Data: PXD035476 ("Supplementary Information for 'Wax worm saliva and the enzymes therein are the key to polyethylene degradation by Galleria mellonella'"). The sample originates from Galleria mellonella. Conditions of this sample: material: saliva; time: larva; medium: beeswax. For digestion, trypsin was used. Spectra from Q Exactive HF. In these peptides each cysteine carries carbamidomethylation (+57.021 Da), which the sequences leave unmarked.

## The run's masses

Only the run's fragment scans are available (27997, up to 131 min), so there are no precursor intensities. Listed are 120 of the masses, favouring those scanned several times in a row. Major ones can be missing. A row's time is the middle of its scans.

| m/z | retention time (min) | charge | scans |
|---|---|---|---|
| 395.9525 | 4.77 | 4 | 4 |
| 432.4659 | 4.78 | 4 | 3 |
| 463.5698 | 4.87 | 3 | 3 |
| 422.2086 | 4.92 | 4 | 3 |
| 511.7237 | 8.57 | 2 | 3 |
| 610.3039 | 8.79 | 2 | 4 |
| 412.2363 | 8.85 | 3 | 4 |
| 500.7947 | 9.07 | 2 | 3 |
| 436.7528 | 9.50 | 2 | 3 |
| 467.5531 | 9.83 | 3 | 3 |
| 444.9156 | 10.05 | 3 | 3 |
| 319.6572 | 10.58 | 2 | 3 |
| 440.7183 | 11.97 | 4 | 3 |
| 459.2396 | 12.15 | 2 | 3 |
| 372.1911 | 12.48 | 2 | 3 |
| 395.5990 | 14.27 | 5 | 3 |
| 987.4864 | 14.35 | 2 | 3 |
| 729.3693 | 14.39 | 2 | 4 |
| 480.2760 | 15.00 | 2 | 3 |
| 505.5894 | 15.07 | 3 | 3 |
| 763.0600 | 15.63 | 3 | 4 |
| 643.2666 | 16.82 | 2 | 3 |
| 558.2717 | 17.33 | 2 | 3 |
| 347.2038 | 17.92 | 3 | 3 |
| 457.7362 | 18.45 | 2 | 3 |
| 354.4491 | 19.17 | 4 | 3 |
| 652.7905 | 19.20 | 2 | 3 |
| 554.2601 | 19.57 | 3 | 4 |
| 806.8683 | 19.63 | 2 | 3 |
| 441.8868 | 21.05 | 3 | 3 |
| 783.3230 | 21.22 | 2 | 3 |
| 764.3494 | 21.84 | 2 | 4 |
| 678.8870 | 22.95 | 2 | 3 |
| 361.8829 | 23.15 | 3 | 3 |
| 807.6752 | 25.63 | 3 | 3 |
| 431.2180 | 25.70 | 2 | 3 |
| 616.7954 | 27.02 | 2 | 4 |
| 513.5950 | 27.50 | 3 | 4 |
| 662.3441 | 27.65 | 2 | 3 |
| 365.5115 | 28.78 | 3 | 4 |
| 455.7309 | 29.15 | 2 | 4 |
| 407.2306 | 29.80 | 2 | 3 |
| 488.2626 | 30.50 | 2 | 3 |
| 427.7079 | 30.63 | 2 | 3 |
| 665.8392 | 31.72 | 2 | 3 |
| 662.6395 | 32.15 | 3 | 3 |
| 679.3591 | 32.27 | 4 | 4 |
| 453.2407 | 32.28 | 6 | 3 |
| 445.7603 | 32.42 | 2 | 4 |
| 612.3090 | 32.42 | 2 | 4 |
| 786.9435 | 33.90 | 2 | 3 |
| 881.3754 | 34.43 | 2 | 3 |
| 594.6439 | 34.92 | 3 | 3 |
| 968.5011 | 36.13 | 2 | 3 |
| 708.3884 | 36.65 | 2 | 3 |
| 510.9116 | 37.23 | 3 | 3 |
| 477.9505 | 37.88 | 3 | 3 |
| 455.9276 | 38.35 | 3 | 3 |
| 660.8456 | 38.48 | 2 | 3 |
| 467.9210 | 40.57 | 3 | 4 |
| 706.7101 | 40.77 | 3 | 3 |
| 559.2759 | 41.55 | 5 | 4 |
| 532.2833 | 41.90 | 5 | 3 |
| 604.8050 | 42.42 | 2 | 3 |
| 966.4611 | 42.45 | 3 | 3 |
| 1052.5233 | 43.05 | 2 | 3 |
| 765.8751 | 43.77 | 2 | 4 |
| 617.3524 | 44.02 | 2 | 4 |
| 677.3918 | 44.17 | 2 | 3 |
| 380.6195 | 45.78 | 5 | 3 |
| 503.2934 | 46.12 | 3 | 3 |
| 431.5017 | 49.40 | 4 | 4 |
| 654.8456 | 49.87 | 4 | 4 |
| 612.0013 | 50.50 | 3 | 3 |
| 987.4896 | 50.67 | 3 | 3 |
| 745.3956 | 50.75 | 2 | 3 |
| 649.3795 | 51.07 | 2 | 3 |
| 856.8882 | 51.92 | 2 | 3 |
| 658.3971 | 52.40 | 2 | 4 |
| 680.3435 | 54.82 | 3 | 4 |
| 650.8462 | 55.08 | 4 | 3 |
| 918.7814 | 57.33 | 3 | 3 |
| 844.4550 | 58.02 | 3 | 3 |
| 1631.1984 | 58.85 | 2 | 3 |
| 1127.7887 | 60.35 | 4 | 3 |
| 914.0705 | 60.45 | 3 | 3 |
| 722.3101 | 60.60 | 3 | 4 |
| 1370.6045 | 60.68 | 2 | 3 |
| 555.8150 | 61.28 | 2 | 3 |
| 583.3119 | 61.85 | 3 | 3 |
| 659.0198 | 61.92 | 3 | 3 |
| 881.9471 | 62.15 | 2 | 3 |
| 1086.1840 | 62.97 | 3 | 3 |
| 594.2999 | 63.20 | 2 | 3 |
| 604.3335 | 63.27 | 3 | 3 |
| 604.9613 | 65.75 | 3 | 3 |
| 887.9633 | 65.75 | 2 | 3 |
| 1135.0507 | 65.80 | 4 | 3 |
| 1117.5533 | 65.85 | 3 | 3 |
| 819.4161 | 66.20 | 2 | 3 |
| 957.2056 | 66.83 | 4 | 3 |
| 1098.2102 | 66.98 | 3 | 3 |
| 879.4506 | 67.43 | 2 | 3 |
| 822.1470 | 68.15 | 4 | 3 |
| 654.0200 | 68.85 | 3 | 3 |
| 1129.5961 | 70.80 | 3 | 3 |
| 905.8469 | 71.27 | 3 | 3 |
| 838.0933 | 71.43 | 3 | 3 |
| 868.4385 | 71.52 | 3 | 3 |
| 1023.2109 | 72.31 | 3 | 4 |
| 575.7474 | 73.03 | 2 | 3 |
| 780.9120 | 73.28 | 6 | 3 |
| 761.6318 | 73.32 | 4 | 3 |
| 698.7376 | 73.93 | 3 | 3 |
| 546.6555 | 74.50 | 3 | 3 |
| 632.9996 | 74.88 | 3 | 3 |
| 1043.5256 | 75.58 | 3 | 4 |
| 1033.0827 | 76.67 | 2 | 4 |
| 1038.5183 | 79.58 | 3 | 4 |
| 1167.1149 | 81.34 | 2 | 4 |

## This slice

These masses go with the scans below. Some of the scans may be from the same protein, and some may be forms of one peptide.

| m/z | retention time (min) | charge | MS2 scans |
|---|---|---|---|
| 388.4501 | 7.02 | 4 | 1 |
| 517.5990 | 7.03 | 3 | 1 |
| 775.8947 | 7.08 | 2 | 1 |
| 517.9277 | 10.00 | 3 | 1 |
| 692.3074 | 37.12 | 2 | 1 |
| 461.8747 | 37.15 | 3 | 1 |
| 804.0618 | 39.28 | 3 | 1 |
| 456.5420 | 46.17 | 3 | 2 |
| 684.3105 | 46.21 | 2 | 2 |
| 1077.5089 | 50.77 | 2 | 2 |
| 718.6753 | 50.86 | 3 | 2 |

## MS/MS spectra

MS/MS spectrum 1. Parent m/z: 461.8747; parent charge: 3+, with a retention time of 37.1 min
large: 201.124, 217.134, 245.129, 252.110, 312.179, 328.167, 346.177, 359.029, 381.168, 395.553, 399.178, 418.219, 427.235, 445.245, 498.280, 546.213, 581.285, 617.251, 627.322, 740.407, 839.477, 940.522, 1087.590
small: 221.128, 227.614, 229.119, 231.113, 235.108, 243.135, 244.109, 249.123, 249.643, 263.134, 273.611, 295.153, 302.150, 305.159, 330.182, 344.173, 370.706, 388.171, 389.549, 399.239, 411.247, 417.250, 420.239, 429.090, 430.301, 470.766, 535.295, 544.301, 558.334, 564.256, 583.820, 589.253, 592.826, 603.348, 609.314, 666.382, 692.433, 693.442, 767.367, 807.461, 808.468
Peptide: HNFM[Oxidation]AWYGWR (confidence 0.99)
Source protein: Lysozyme (P82174)
What each peak is:
b2	252.110
b4^2+	273.611
y2-NH3	344.173
b3-H2O	381.168
b3	399.178
y3	418.219
b4	546.213
y4-NH3	564.256
y4	581.285
a5	589.253
b5	617.251
y5	767.367

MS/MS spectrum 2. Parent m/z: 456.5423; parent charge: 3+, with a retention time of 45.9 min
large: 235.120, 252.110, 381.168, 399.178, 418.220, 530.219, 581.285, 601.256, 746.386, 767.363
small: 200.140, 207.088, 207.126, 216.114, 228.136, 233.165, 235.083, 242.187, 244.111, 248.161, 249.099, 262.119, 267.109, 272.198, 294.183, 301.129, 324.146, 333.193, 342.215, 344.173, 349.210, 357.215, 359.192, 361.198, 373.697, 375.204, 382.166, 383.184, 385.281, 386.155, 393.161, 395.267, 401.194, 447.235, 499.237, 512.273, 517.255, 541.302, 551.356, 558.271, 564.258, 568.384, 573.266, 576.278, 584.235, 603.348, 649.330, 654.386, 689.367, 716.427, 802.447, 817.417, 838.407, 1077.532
Relative to scan 1, this peptide measures about 16.00 Da lighter. Shared peaks include that scan's b2, b3, y3, y4 and y5. Moved by the same mass: that scan's b4 to 530.219, b5 to 601.256.
Peptide: HNFMAWYGWR (confidence 0.99)
Source protein: Lysozyme (P82174)
What each peak is:
b2-NH3	235.083
b2	252.110
internal-NF	262.119
b5^2+	301.129
y2-NH3	344.173
y2	361.198
b3-H2O	381.168
internal-NFM	393.161
b3	399.178
y3-NH3	401.194
y3	418.220
b4	530.219
y4-NH3	564.258
a5	573.266
y4	581.285
b5-NH3	584.235
b5	601.256
y5	767.363
y6	838.407
Likely interfering peptide: VLKLFNLWHEHLPHYTTK [z=5] - y2 248.161, y3 349.210, y4 512.273, y5 649.330, y6 746.386

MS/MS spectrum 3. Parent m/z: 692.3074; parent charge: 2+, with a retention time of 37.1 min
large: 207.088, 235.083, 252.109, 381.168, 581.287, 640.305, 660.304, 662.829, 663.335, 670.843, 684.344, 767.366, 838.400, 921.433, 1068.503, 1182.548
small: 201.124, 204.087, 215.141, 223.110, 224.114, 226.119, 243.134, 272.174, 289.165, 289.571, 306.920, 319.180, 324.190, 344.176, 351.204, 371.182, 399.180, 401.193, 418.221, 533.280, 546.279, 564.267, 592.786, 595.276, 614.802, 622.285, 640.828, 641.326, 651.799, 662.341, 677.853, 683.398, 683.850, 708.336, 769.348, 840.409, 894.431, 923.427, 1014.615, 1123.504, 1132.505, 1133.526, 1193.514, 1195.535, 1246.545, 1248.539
Same neutral mass as scan 1, in a different charge state and at about the same time. Recurring here: scan 1's b2, b3, y3, y4 and y5.
Peptide: HNFM[Oxidation]AWYGWR (confidence 0.99)
Source protein: Lysozyme (P82174)
What each peak is:
a2	224.114
b2-NH3	235.083
b2	252.109
y2-NH3	344.176
a3	371.182
b3-H2O	381.168
b3	399.180
y3-NH3	401.193
y3	418.221
y4-NH3	564.267
y4	581.287
parent-CH4SO^2+	660.304
y5	767.366
y6	838.400
y7-CH4SO	921.433
y8-CH4SO	1068.503
y8	1132.505
y9-CH4SO	1182.548
y9	1246.545

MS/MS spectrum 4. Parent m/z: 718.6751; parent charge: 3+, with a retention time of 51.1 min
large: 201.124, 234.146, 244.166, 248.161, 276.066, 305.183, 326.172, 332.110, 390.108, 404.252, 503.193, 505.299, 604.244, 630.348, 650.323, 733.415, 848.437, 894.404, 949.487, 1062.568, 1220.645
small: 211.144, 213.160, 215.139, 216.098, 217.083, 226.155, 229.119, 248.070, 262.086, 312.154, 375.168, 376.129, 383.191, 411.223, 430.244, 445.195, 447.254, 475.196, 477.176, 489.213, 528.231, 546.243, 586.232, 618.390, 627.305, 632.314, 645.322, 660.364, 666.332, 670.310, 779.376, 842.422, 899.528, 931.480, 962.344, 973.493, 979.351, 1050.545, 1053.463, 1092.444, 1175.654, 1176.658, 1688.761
Peptide: DCNITCSQLLTDDITVASK (confidence 0.99)
Source protein: Lysozyme (P82174)
What each peak is:
internal-TV	201.124
internal-IT	215.139
internal-SQ	216.098
internal-TD	217.083
internal-DI	229.119
y2	234.146
a2	248.070
internal-TC	262.086
b2	276.066
y3	305.183
internal-TDD	332.110
internal-ITC	375.168
internal-CSQ	376.129
b3	390.108
y4	404.252
internal-LTDD	445.195
a4	475.196
internal-TCSQ	477.176
internal-CNIT	489.213
b4	503.193
y5	505.299
b5-H2O	586.232
b5	604.244
y7	733.415
y8	848.437
y9-H2O	931.480
y9	949.487
b8-NH3	962.344
y10	1062.568
b9	1092.444
y11	1175.654
y11 isotope	1176.658

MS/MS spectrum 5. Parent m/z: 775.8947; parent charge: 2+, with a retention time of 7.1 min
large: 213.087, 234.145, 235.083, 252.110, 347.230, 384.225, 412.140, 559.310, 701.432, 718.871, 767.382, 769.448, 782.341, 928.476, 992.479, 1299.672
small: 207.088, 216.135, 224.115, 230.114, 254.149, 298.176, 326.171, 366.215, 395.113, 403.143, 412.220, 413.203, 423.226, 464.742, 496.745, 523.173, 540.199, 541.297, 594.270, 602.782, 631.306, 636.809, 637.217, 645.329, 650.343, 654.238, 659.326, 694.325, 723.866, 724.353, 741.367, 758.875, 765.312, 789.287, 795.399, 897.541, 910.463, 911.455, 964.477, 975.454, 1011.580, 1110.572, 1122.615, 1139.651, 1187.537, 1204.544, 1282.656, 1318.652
Peptide: NHCQNKPLPDISK (confidence 0.99)
Source protein: Lysozyme (P82174)
What each peak is:
internal-PD	213.087
y2-H2O	216.135
a2	224.115
y2	234.145
b2-NH3	235.083
b2	252.110
internal-LPD	326.171
y3	347.230
b3-NH3	395.113
internal-CQN	403.143
b3	412.140
internal-PDIS	413.203
internal-PLPD	423.226
b8^2+	496.745
b4-NH3	523.173
b4	540.199
y5-H2O	541.297
y5	559.310
b10-NH3^2+	594.270
b10^2+	602.782
b5-NH3	637.217
y11^2+	650.343
b5	654.238
b11^2+	659.326
b12-NH3^2+	694.325
y12^2+	718.871
b6-NH3	765.312
parent-NH3^2+	767.382
y7	769.448
b6	782.341
y8	897.541
a8	964.477
b8-NH3	975.454
b8	992.479
y9	1011.580
y10-NH3	1122.615
y10	1139.651
b10-NH3	1187.537
b10	1204.544
y11-NH3	1282.656
y11	1299.672

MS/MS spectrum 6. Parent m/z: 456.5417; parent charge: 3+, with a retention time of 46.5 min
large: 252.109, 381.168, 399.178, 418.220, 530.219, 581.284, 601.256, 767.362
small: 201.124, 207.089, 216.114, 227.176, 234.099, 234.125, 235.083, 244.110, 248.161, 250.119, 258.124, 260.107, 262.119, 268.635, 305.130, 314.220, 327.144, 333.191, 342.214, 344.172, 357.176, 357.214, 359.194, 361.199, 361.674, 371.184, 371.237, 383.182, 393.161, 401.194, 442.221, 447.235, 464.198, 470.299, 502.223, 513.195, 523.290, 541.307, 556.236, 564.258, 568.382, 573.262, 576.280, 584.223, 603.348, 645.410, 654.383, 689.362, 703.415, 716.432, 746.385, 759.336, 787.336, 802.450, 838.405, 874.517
The same precursor as scan 2. The peaks in common include that scan's b3, b4, b5, y2, y3, y4, y5 and y6.
Peptide: HNFMAWYGWR (confidence 0.99)
Source protein: Lysozyme (P82174)
What each peak is:
internal-GW-CO	216.114
b2-H2O	234.099
internal-NF-CO	234.125
b2-NH3	235.083
internal-GW	244.110
b2	252.109
internal-AW	258.124
internal-NF	262.119
y2-NH3	344.172
y2	361.199
a3	371.184
b3-H2O	381.168
internal-NFM	393.161
b3	399.178
y3-NH3	401.194
y3	418.220
internal-NFMA	464.198
a4	502.223
b4-NH3	513.195
b4	530.219
y4-NH3	564.258
a5	573.262
y4	581.284
b5	601.256
a6	759.336
y5	767.362
b6	787.336
y6	838.405

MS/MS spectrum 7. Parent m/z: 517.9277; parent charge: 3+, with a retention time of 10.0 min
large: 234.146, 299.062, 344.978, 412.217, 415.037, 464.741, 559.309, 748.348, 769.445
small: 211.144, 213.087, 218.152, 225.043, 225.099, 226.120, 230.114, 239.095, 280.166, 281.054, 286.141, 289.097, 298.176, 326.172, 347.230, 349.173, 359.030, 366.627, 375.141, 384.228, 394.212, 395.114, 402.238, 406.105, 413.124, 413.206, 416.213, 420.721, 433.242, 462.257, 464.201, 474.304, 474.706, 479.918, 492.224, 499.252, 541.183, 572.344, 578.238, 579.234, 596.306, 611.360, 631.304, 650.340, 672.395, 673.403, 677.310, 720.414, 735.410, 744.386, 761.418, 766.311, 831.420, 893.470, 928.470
Relative to scan 5, this peptide measures about 0.99 Da heavier. Shared peaks include that scan's y2, y3, y5, y7 and y11^2+. Moved by the same mass: that scan's b3 to 413.124, b4 to 541.183.
Peptide: N[Deamidated]HCQNKPLPDISK (confidence 0.98)
Source protein: Lysozyme (P82174)
What each peak is:
a2	225.099
y2	234.146
internal-LPD	326.172
y3	347.230
b3-H2O	395.114
b3	413.124
internal-PDIS	413.206
y4	462.257
b4	541.183
y5	559.309
y11^2+	650.340
y6	672.395
y7	769.445

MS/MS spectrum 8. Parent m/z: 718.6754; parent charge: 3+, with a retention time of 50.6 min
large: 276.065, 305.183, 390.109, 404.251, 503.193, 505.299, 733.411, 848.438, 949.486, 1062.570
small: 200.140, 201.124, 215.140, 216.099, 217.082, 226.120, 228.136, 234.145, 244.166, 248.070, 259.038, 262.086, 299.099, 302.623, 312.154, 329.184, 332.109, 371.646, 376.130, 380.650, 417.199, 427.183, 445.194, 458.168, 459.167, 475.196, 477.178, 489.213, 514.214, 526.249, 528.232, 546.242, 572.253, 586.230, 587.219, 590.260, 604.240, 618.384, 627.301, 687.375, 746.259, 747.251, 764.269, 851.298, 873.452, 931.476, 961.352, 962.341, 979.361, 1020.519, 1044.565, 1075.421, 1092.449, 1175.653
The same precursor as scan 4. Recurring here: scan 4's y3, y4, y5, y7, y8, y9, y10 and y11.
Peptide: DCNITCSQLLTDDITVASK (confidence 0.99)
Source protein: Lysozyme (P82174)
What each peak is:
internal-NI-CO	200.140
internal-TV	201.124
internal-IT	215.140
internal-SQ	216.099
internal-TD	217.082
internal-NI	228.136
y2	234.145
a2	248.070
internal-TC	262.086
b2	276.065
y3	305.183
internal-NIT	329.184
internal-TDD	332.109
internal-CSQ	376.130
b3	390.109
y4	404.251
internal-LTDD	445.194
a4	475.196
internal-TCSQ	477.178
internal-CNIT	489.213
b4	503.193
y5	505.299
b5-H2O	586.230
b5-NH3	587.219
b5	604.240
y6	618.384
y7	733.411
b6-H2O	746.259
b6-NH3	747.251
b6	764.269
y8	848.438
b7	851.298
y9-H2O	931.476
y9	949.486
b8-H2O	961.352
b8-NH3	962.341
b8	979.361
y10-H2O	1044.565
y10	1062.570
b9-NH3	1075.421
b9	1092.449
y11	1175.653

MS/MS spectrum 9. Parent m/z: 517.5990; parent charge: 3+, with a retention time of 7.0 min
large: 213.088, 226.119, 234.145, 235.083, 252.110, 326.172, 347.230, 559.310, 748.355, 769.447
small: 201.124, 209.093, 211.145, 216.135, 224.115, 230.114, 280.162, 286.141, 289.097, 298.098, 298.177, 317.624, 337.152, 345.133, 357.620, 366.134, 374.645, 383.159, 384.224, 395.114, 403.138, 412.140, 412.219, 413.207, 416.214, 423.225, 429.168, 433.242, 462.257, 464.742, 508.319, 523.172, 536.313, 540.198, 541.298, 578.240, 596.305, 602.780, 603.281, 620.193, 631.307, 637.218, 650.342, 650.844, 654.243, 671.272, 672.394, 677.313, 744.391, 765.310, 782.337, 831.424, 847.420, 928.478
Same neutral mass as scan 5, in a different charge state and at about the same time. Recurring here: that scan's b5, b6, b10^2+, y2, y3, y5, y7 and y11^2+.
Peptide: NHCQNKPLPDISK (confidence 0.99)
Source protein: Lysozyme (P82174)
What each peak is:
internal-IS	201.124
internal-PL	211.145
internal-PD	213.088
y2-H2O	216.135
a2	224.115
y2	234.145
b2-NH3	235.083
b2	252.110
internal-CQ	289.097
internal-HC	298.098
internal-LPD	326.172
y3	347.230
b6-NH3^2+	383.159
b3-NH3	395.114
internal-CQN	403.138
b3	412.140
internal-PDIS	413.207
internal-PLPD	423.225
y4	462.257
b4-NH3	523.172
internal-PLPDI	536.313
b4	540.198
y5-H2O	541.298
y5	559.310
b10^2+	602.780
b10^2+ isotope	603.281
b5-NH3	637.218
y11^2+	650.342
y11^2+ isotope	650.844
b5	654.243
y6	672.394
b6-NH3	765.310
y7	769.447
b6	782.337

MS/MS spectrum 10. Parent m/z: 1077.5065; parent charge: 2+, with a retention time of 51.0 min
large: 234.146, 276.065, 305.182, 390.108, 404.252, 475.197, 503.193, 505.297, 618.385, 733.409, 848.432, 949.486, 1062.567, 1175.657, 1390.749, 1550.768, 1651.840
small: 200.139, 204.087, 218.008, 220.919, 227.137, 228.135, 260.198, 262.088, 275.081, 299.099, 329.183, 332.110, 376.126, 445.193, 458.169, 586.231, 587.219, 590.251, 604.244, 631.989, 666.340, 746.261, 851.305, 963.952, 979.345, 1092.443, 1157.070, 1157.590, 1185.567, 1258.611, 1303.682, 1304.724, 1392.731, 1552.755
Same neutral mass as scan 4, at another charge and at about the same time. The peaks in common include scan 4's y3, y4, y5, y7, y8, y9, y10 and y11.
Peptide: DCNITCSQLLTDDITVASK (confidence 0.99)
Source protein: Lysozyme (P82174)
What each peak is:
internal-NI-CO	200.139
internal-NI	228.135
y2	234.146
internal-TC	262.088
internal-CN	275.081
b2	276.065
y3	305.182
internal-NIT	329.183
internal-TDD	332.110
internal-CSQ	376.126
b3	390.108
y4	404.252
internal-LTDD	445.193
a4	475.197
b4	503.193
y5	505.297
b5-H2O	586.231
b5-NH3	587.219
b5	604.244
y6	618.385
y7	733.409
b6-H2O	746.261
y8	848.432
b7	851.305
y9	949.486
y10	1062.567
b9	1092.443
y11	1175.657
y13	1390.749
y14	1550.768
y15	1651.840

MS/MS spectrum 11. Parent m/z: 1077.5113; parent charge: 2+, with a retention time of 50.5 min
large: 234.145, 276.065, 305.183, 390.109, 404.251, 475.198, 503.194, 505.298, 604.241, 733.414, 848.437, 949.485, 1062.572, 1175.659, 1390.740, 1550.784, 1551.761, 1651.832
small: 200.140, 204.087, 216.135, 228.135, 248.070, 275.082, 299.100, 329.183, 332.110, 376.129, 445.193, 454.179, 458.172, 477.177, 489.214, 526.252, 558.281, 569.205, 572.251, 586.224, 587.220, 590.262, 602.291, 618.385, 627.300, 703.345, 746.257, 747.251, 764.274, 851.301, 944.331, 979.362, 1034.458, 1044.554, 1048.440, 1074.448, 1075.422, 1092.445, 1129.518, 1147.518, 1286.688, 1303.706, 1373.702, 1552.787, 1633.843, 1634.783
Same neutral mass as scan 8, at another charge and at about the same time. The peaks in common include that scan's y4, y5, y6, y7, y8, y9, y10 and y11.
Peptide: DCNITCSQLLTDDITVASK (confidence 0.99)
Source protein: Lysozyme (P82174)
What each peak is:
internal-NI-CO	200.140
y2-H2O	216.135
internal-NI	228.135
y2	234.145
a2	248.070
internal-CN	275.082
b2	276.065
y3	305.183
internal-NIT	329.183
internal-TDD	332.110
internal-CSQ	376.129
b3	390.109
y4	404.251
internal-LTDD	445.193
a4	475.198
internal-TCSQ	477.177
internal-CNIT	489.214
b4	503.194
y5	505.298
b5-H2O	586.224
b5-NH3	587.220
b5	604.241
y6	618.385
y7	733.414
b6-H2O	746.257
b6-NH3	747.251
b6	764.274
y8	848.437
b7	851.301
y9	949.485
b8	979.362
y10-H2O	1044.554
y10	1062.572
b9-H2O	1074.448
b9-NH3	1075.422
b9	1092.445
y11	1175.659
y12-NH3	1286.688
y12	1303.706
y13-NH3	1373.702
y13	1390.740
y14	1550.784
y15-NH3	1634.783
y15	1651.832

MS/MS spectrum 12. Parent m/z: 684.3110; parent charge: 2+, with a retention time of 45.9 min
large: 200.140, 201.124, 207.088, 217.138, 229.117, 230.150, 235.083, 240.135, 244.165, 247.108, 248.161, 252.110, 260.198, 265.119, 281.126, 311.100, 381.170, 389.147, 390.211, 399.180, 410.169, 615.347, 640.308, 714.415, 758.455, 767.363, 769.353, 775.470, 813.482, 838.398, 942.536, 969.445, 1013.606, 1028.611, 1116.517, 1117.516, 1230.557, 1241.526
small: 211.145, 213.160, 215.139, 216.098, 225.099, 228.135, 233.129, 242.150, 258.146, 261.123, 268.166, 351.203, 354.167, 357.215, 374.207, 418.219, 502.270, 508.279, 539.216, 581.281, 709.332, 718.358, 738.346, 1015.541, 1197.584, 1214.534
Same neutral mass as scan 2, in a different charge state and at about the same time. Recurring here: that scan's b2, b3, y3, y4, y5 and y6.
Peptide: HNFMAWYGWR (confidence 0.99)
Source protein: Lysozyme (P82174)
What each peak is:
b2-NH3	235.083
b2	252.110
b3-H2O	381.170
b3	399.180
y3	418.219
y4	581.281
y5	767.363
y6	838.398
y7	969.445
y8	1116.517
y8 isotope	1117.516
y9	1230.557

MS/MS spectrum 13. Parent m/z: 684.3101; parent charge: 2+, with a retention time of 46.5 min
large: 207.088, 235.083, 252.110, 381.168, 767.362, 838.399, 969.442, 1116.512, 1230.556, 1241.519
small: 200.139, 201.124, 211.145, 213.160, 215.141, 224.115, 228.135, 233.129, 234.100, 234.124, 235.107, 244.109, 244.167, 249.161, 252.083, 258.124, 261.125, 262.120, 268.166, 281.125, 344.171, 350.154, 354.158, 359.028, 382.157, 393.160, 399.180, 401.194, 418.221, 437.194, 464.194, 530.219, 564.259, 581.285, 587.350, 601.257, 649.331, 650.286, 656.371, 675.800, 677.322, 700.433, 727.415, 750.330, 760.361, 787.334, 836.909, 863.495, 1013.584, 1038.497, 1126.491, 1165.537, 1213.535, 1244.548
Same neutral mass as scan 2, in a different charge state. Recurring here: that scan's b2, b3, b4, b5, y3, y4, y5 and y6.
Peptide: HNFMAWYGWR (confidence 0.99)
Source protein: Lysozyme (P82174)
What each peak is:
a2	224.115
b2-H2O	234.100
internal-NF-CO	234.124
b2-NH3	235.083
internal-GW	244.109
b2	252.110
internal-AW	258.124
internal-NF	262.120
y2-NH3	344.171
internal-FMA	350.154
b3-H2O	381.168
internal-NFM	393.160
b3	399.180
y3-NH3	401.194
y3	418.221
internal-NFMA	464.194
b4	530.219
y4-NH3	564.259
y4	581.285
b5	601.257
parent-NH3^2+	675.800
y5-NH3	750.330
y5	767.362
b6	787.334
y6	838.399
y7	969.442
y8	1116.512
y9-NH3	1213.535
y9	1230.556

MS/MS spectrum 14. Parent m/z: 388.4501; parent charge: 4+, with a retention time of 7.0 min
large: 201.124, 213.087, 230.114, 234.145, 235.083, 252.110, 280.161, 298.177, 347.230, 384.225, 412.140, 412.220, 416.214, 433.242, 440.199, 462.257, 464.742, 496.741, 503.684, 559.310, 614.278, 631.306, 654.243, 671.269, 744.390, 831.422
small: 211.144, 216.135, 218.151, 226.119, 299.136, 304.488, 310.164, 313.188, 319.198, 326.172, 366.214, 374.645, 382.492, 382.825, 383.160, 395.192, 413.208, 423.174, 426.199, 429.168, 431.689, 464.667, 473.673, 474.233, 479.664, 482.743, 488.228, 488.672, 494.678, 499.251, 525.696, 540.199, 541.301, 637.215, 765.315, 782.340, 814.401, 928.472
The same neutral mass as scan 5, at another charge and at about the same time. Recurring here: scan 5's b3, b4, b5, b6, b8^2+, y2, y3 and y5.
Peptide: NHCQNKPLPDISK (confidence 0.99)
Source protein: Lysozyme (P82174)
What each peak is:
internal-IS	201.124
internal-PL	211.144
internal-PD	213.087
y2-H2O	216.135
y2	234.145
b2-NH3	235.083
b2	252.110
y5^2+	280.161
internal-LPD	326.172
y3	347.230
b6-NH3^2+	383.160
b3	412.140
b7-NH3^2+	431.689
b7^2+	440.199
y4	462.257
b8-NH3^2+	488.228
b8^2+	496.741
b4	540.199
y5-H2O	541.301
y5	559.310
b5-NH3	637.215
b5	654.243
b6-NH3	765.315
b6	782.340

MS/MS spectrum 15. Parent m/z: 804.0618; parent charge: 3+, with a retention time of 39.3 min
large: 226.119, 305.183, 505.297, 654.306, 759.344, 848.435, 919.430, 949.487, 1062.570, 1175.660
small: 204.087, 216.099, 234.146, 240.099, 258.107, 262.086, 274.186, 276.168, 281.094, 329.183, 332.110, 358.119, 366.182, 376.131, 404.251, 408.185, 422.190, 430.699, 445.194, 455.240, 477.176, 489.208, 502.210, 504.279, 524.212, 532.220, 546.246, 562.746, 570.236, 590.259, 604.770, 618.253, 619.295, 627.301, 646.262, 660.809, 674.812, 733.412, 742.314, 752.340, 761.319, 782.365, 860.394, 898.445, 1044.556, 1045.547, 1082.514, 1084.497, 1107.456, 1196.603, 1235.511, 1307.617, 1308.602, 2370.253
Relative to scan 11, this peptide measures about 256.16 Da heavier. Recurring here: scan 11's y3, y4, y5, y7, y8, y9, y10 and y11. Shifted by that mass: that scan's b2 to 532.220 (b5 here), b3 to 646.262 (b6 here), b4 to 759.344 (b7 here), b5 to 860.394 (b8 here), b7 to 1107.456 (b10 here).
Peptide: AGKDCNITCSQLLTDDITVASK (confidence 0.99)
Source protein: Lysozyme (P82174)
What each peak is:
internal-SQ	216.099
y2	234.146
internal-TC	262.086
y3	305.183
internal-NIT	329.183
internal-TDD	332.110
internal-CSQ-H2O	358.119
internal-CSQ	376.131
y4	404.251
b8-NH3^2+	422.190
b8^2+	430.699
internal-LTDD	445.194
internal-TCSQ	477.176
b9-NH3^2+	502.210
y5	505.297
b5	532.220
b11^2+	618.253
b6	646.262
b12^2+	674.812
y7	733.412
b7-NH3	742.314
b7	759.344
y8	848.435
b8	860.394
y9	949.487
y10-H2O	1044.556
y10-NH3	1045.547
y10	1062.570
b10	1107.456
y11	1175.660
b11	1235.511

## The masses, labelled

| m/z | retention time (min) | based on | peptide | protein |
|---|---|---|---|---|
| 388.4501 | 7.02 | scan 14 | NHCQNKPLPDISK | Lysozyme (P82174) |
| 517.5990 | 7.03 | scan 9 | NHCQNKPLPDISK | Lysozyme (P82174) |
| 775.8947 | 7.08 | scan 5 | NHCQNKPLPDISK | Lysozyme (P82174) |
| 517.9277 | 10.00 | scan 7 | N[Deamidated]HCQNKPLPDISK | Lysozyme (P82174) |
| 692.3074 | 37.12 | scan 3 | HNFM[Oxidation]AWYGWR | Lysozyme (P82174) |
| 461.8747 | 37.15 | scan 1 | HNFM[Oxidation]AWYGWR | Lysozyme (P82174) |
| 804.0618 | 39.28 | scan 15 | AGKDCNITCSQLLTDDITVASK | Lysozyme (P82174) |
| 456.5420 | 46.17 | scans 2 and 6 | HNFMAWYGWR | Lysozyme (P82174) |
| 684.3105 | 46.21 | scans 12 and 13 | HNFMAWYGWR | Lysozyme (P82174) |
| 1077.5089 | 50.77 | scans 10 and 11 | DCNITCSQLLTDDITVASK | Lysozyme (P82174) |
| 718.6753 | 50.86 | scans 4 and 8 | DCNITCSQLLTDDITVASK | Lysozyme (P82174) |

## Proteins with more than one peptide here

- Scans 1, 2, 3, 4, 5, 6, 7, 8, 9, 10, 11, 12, 13, 14 and 15: 4 peptides of Lysozyme (P82174). These scans cover residues 68-89 and 98-120 of its 121 residues.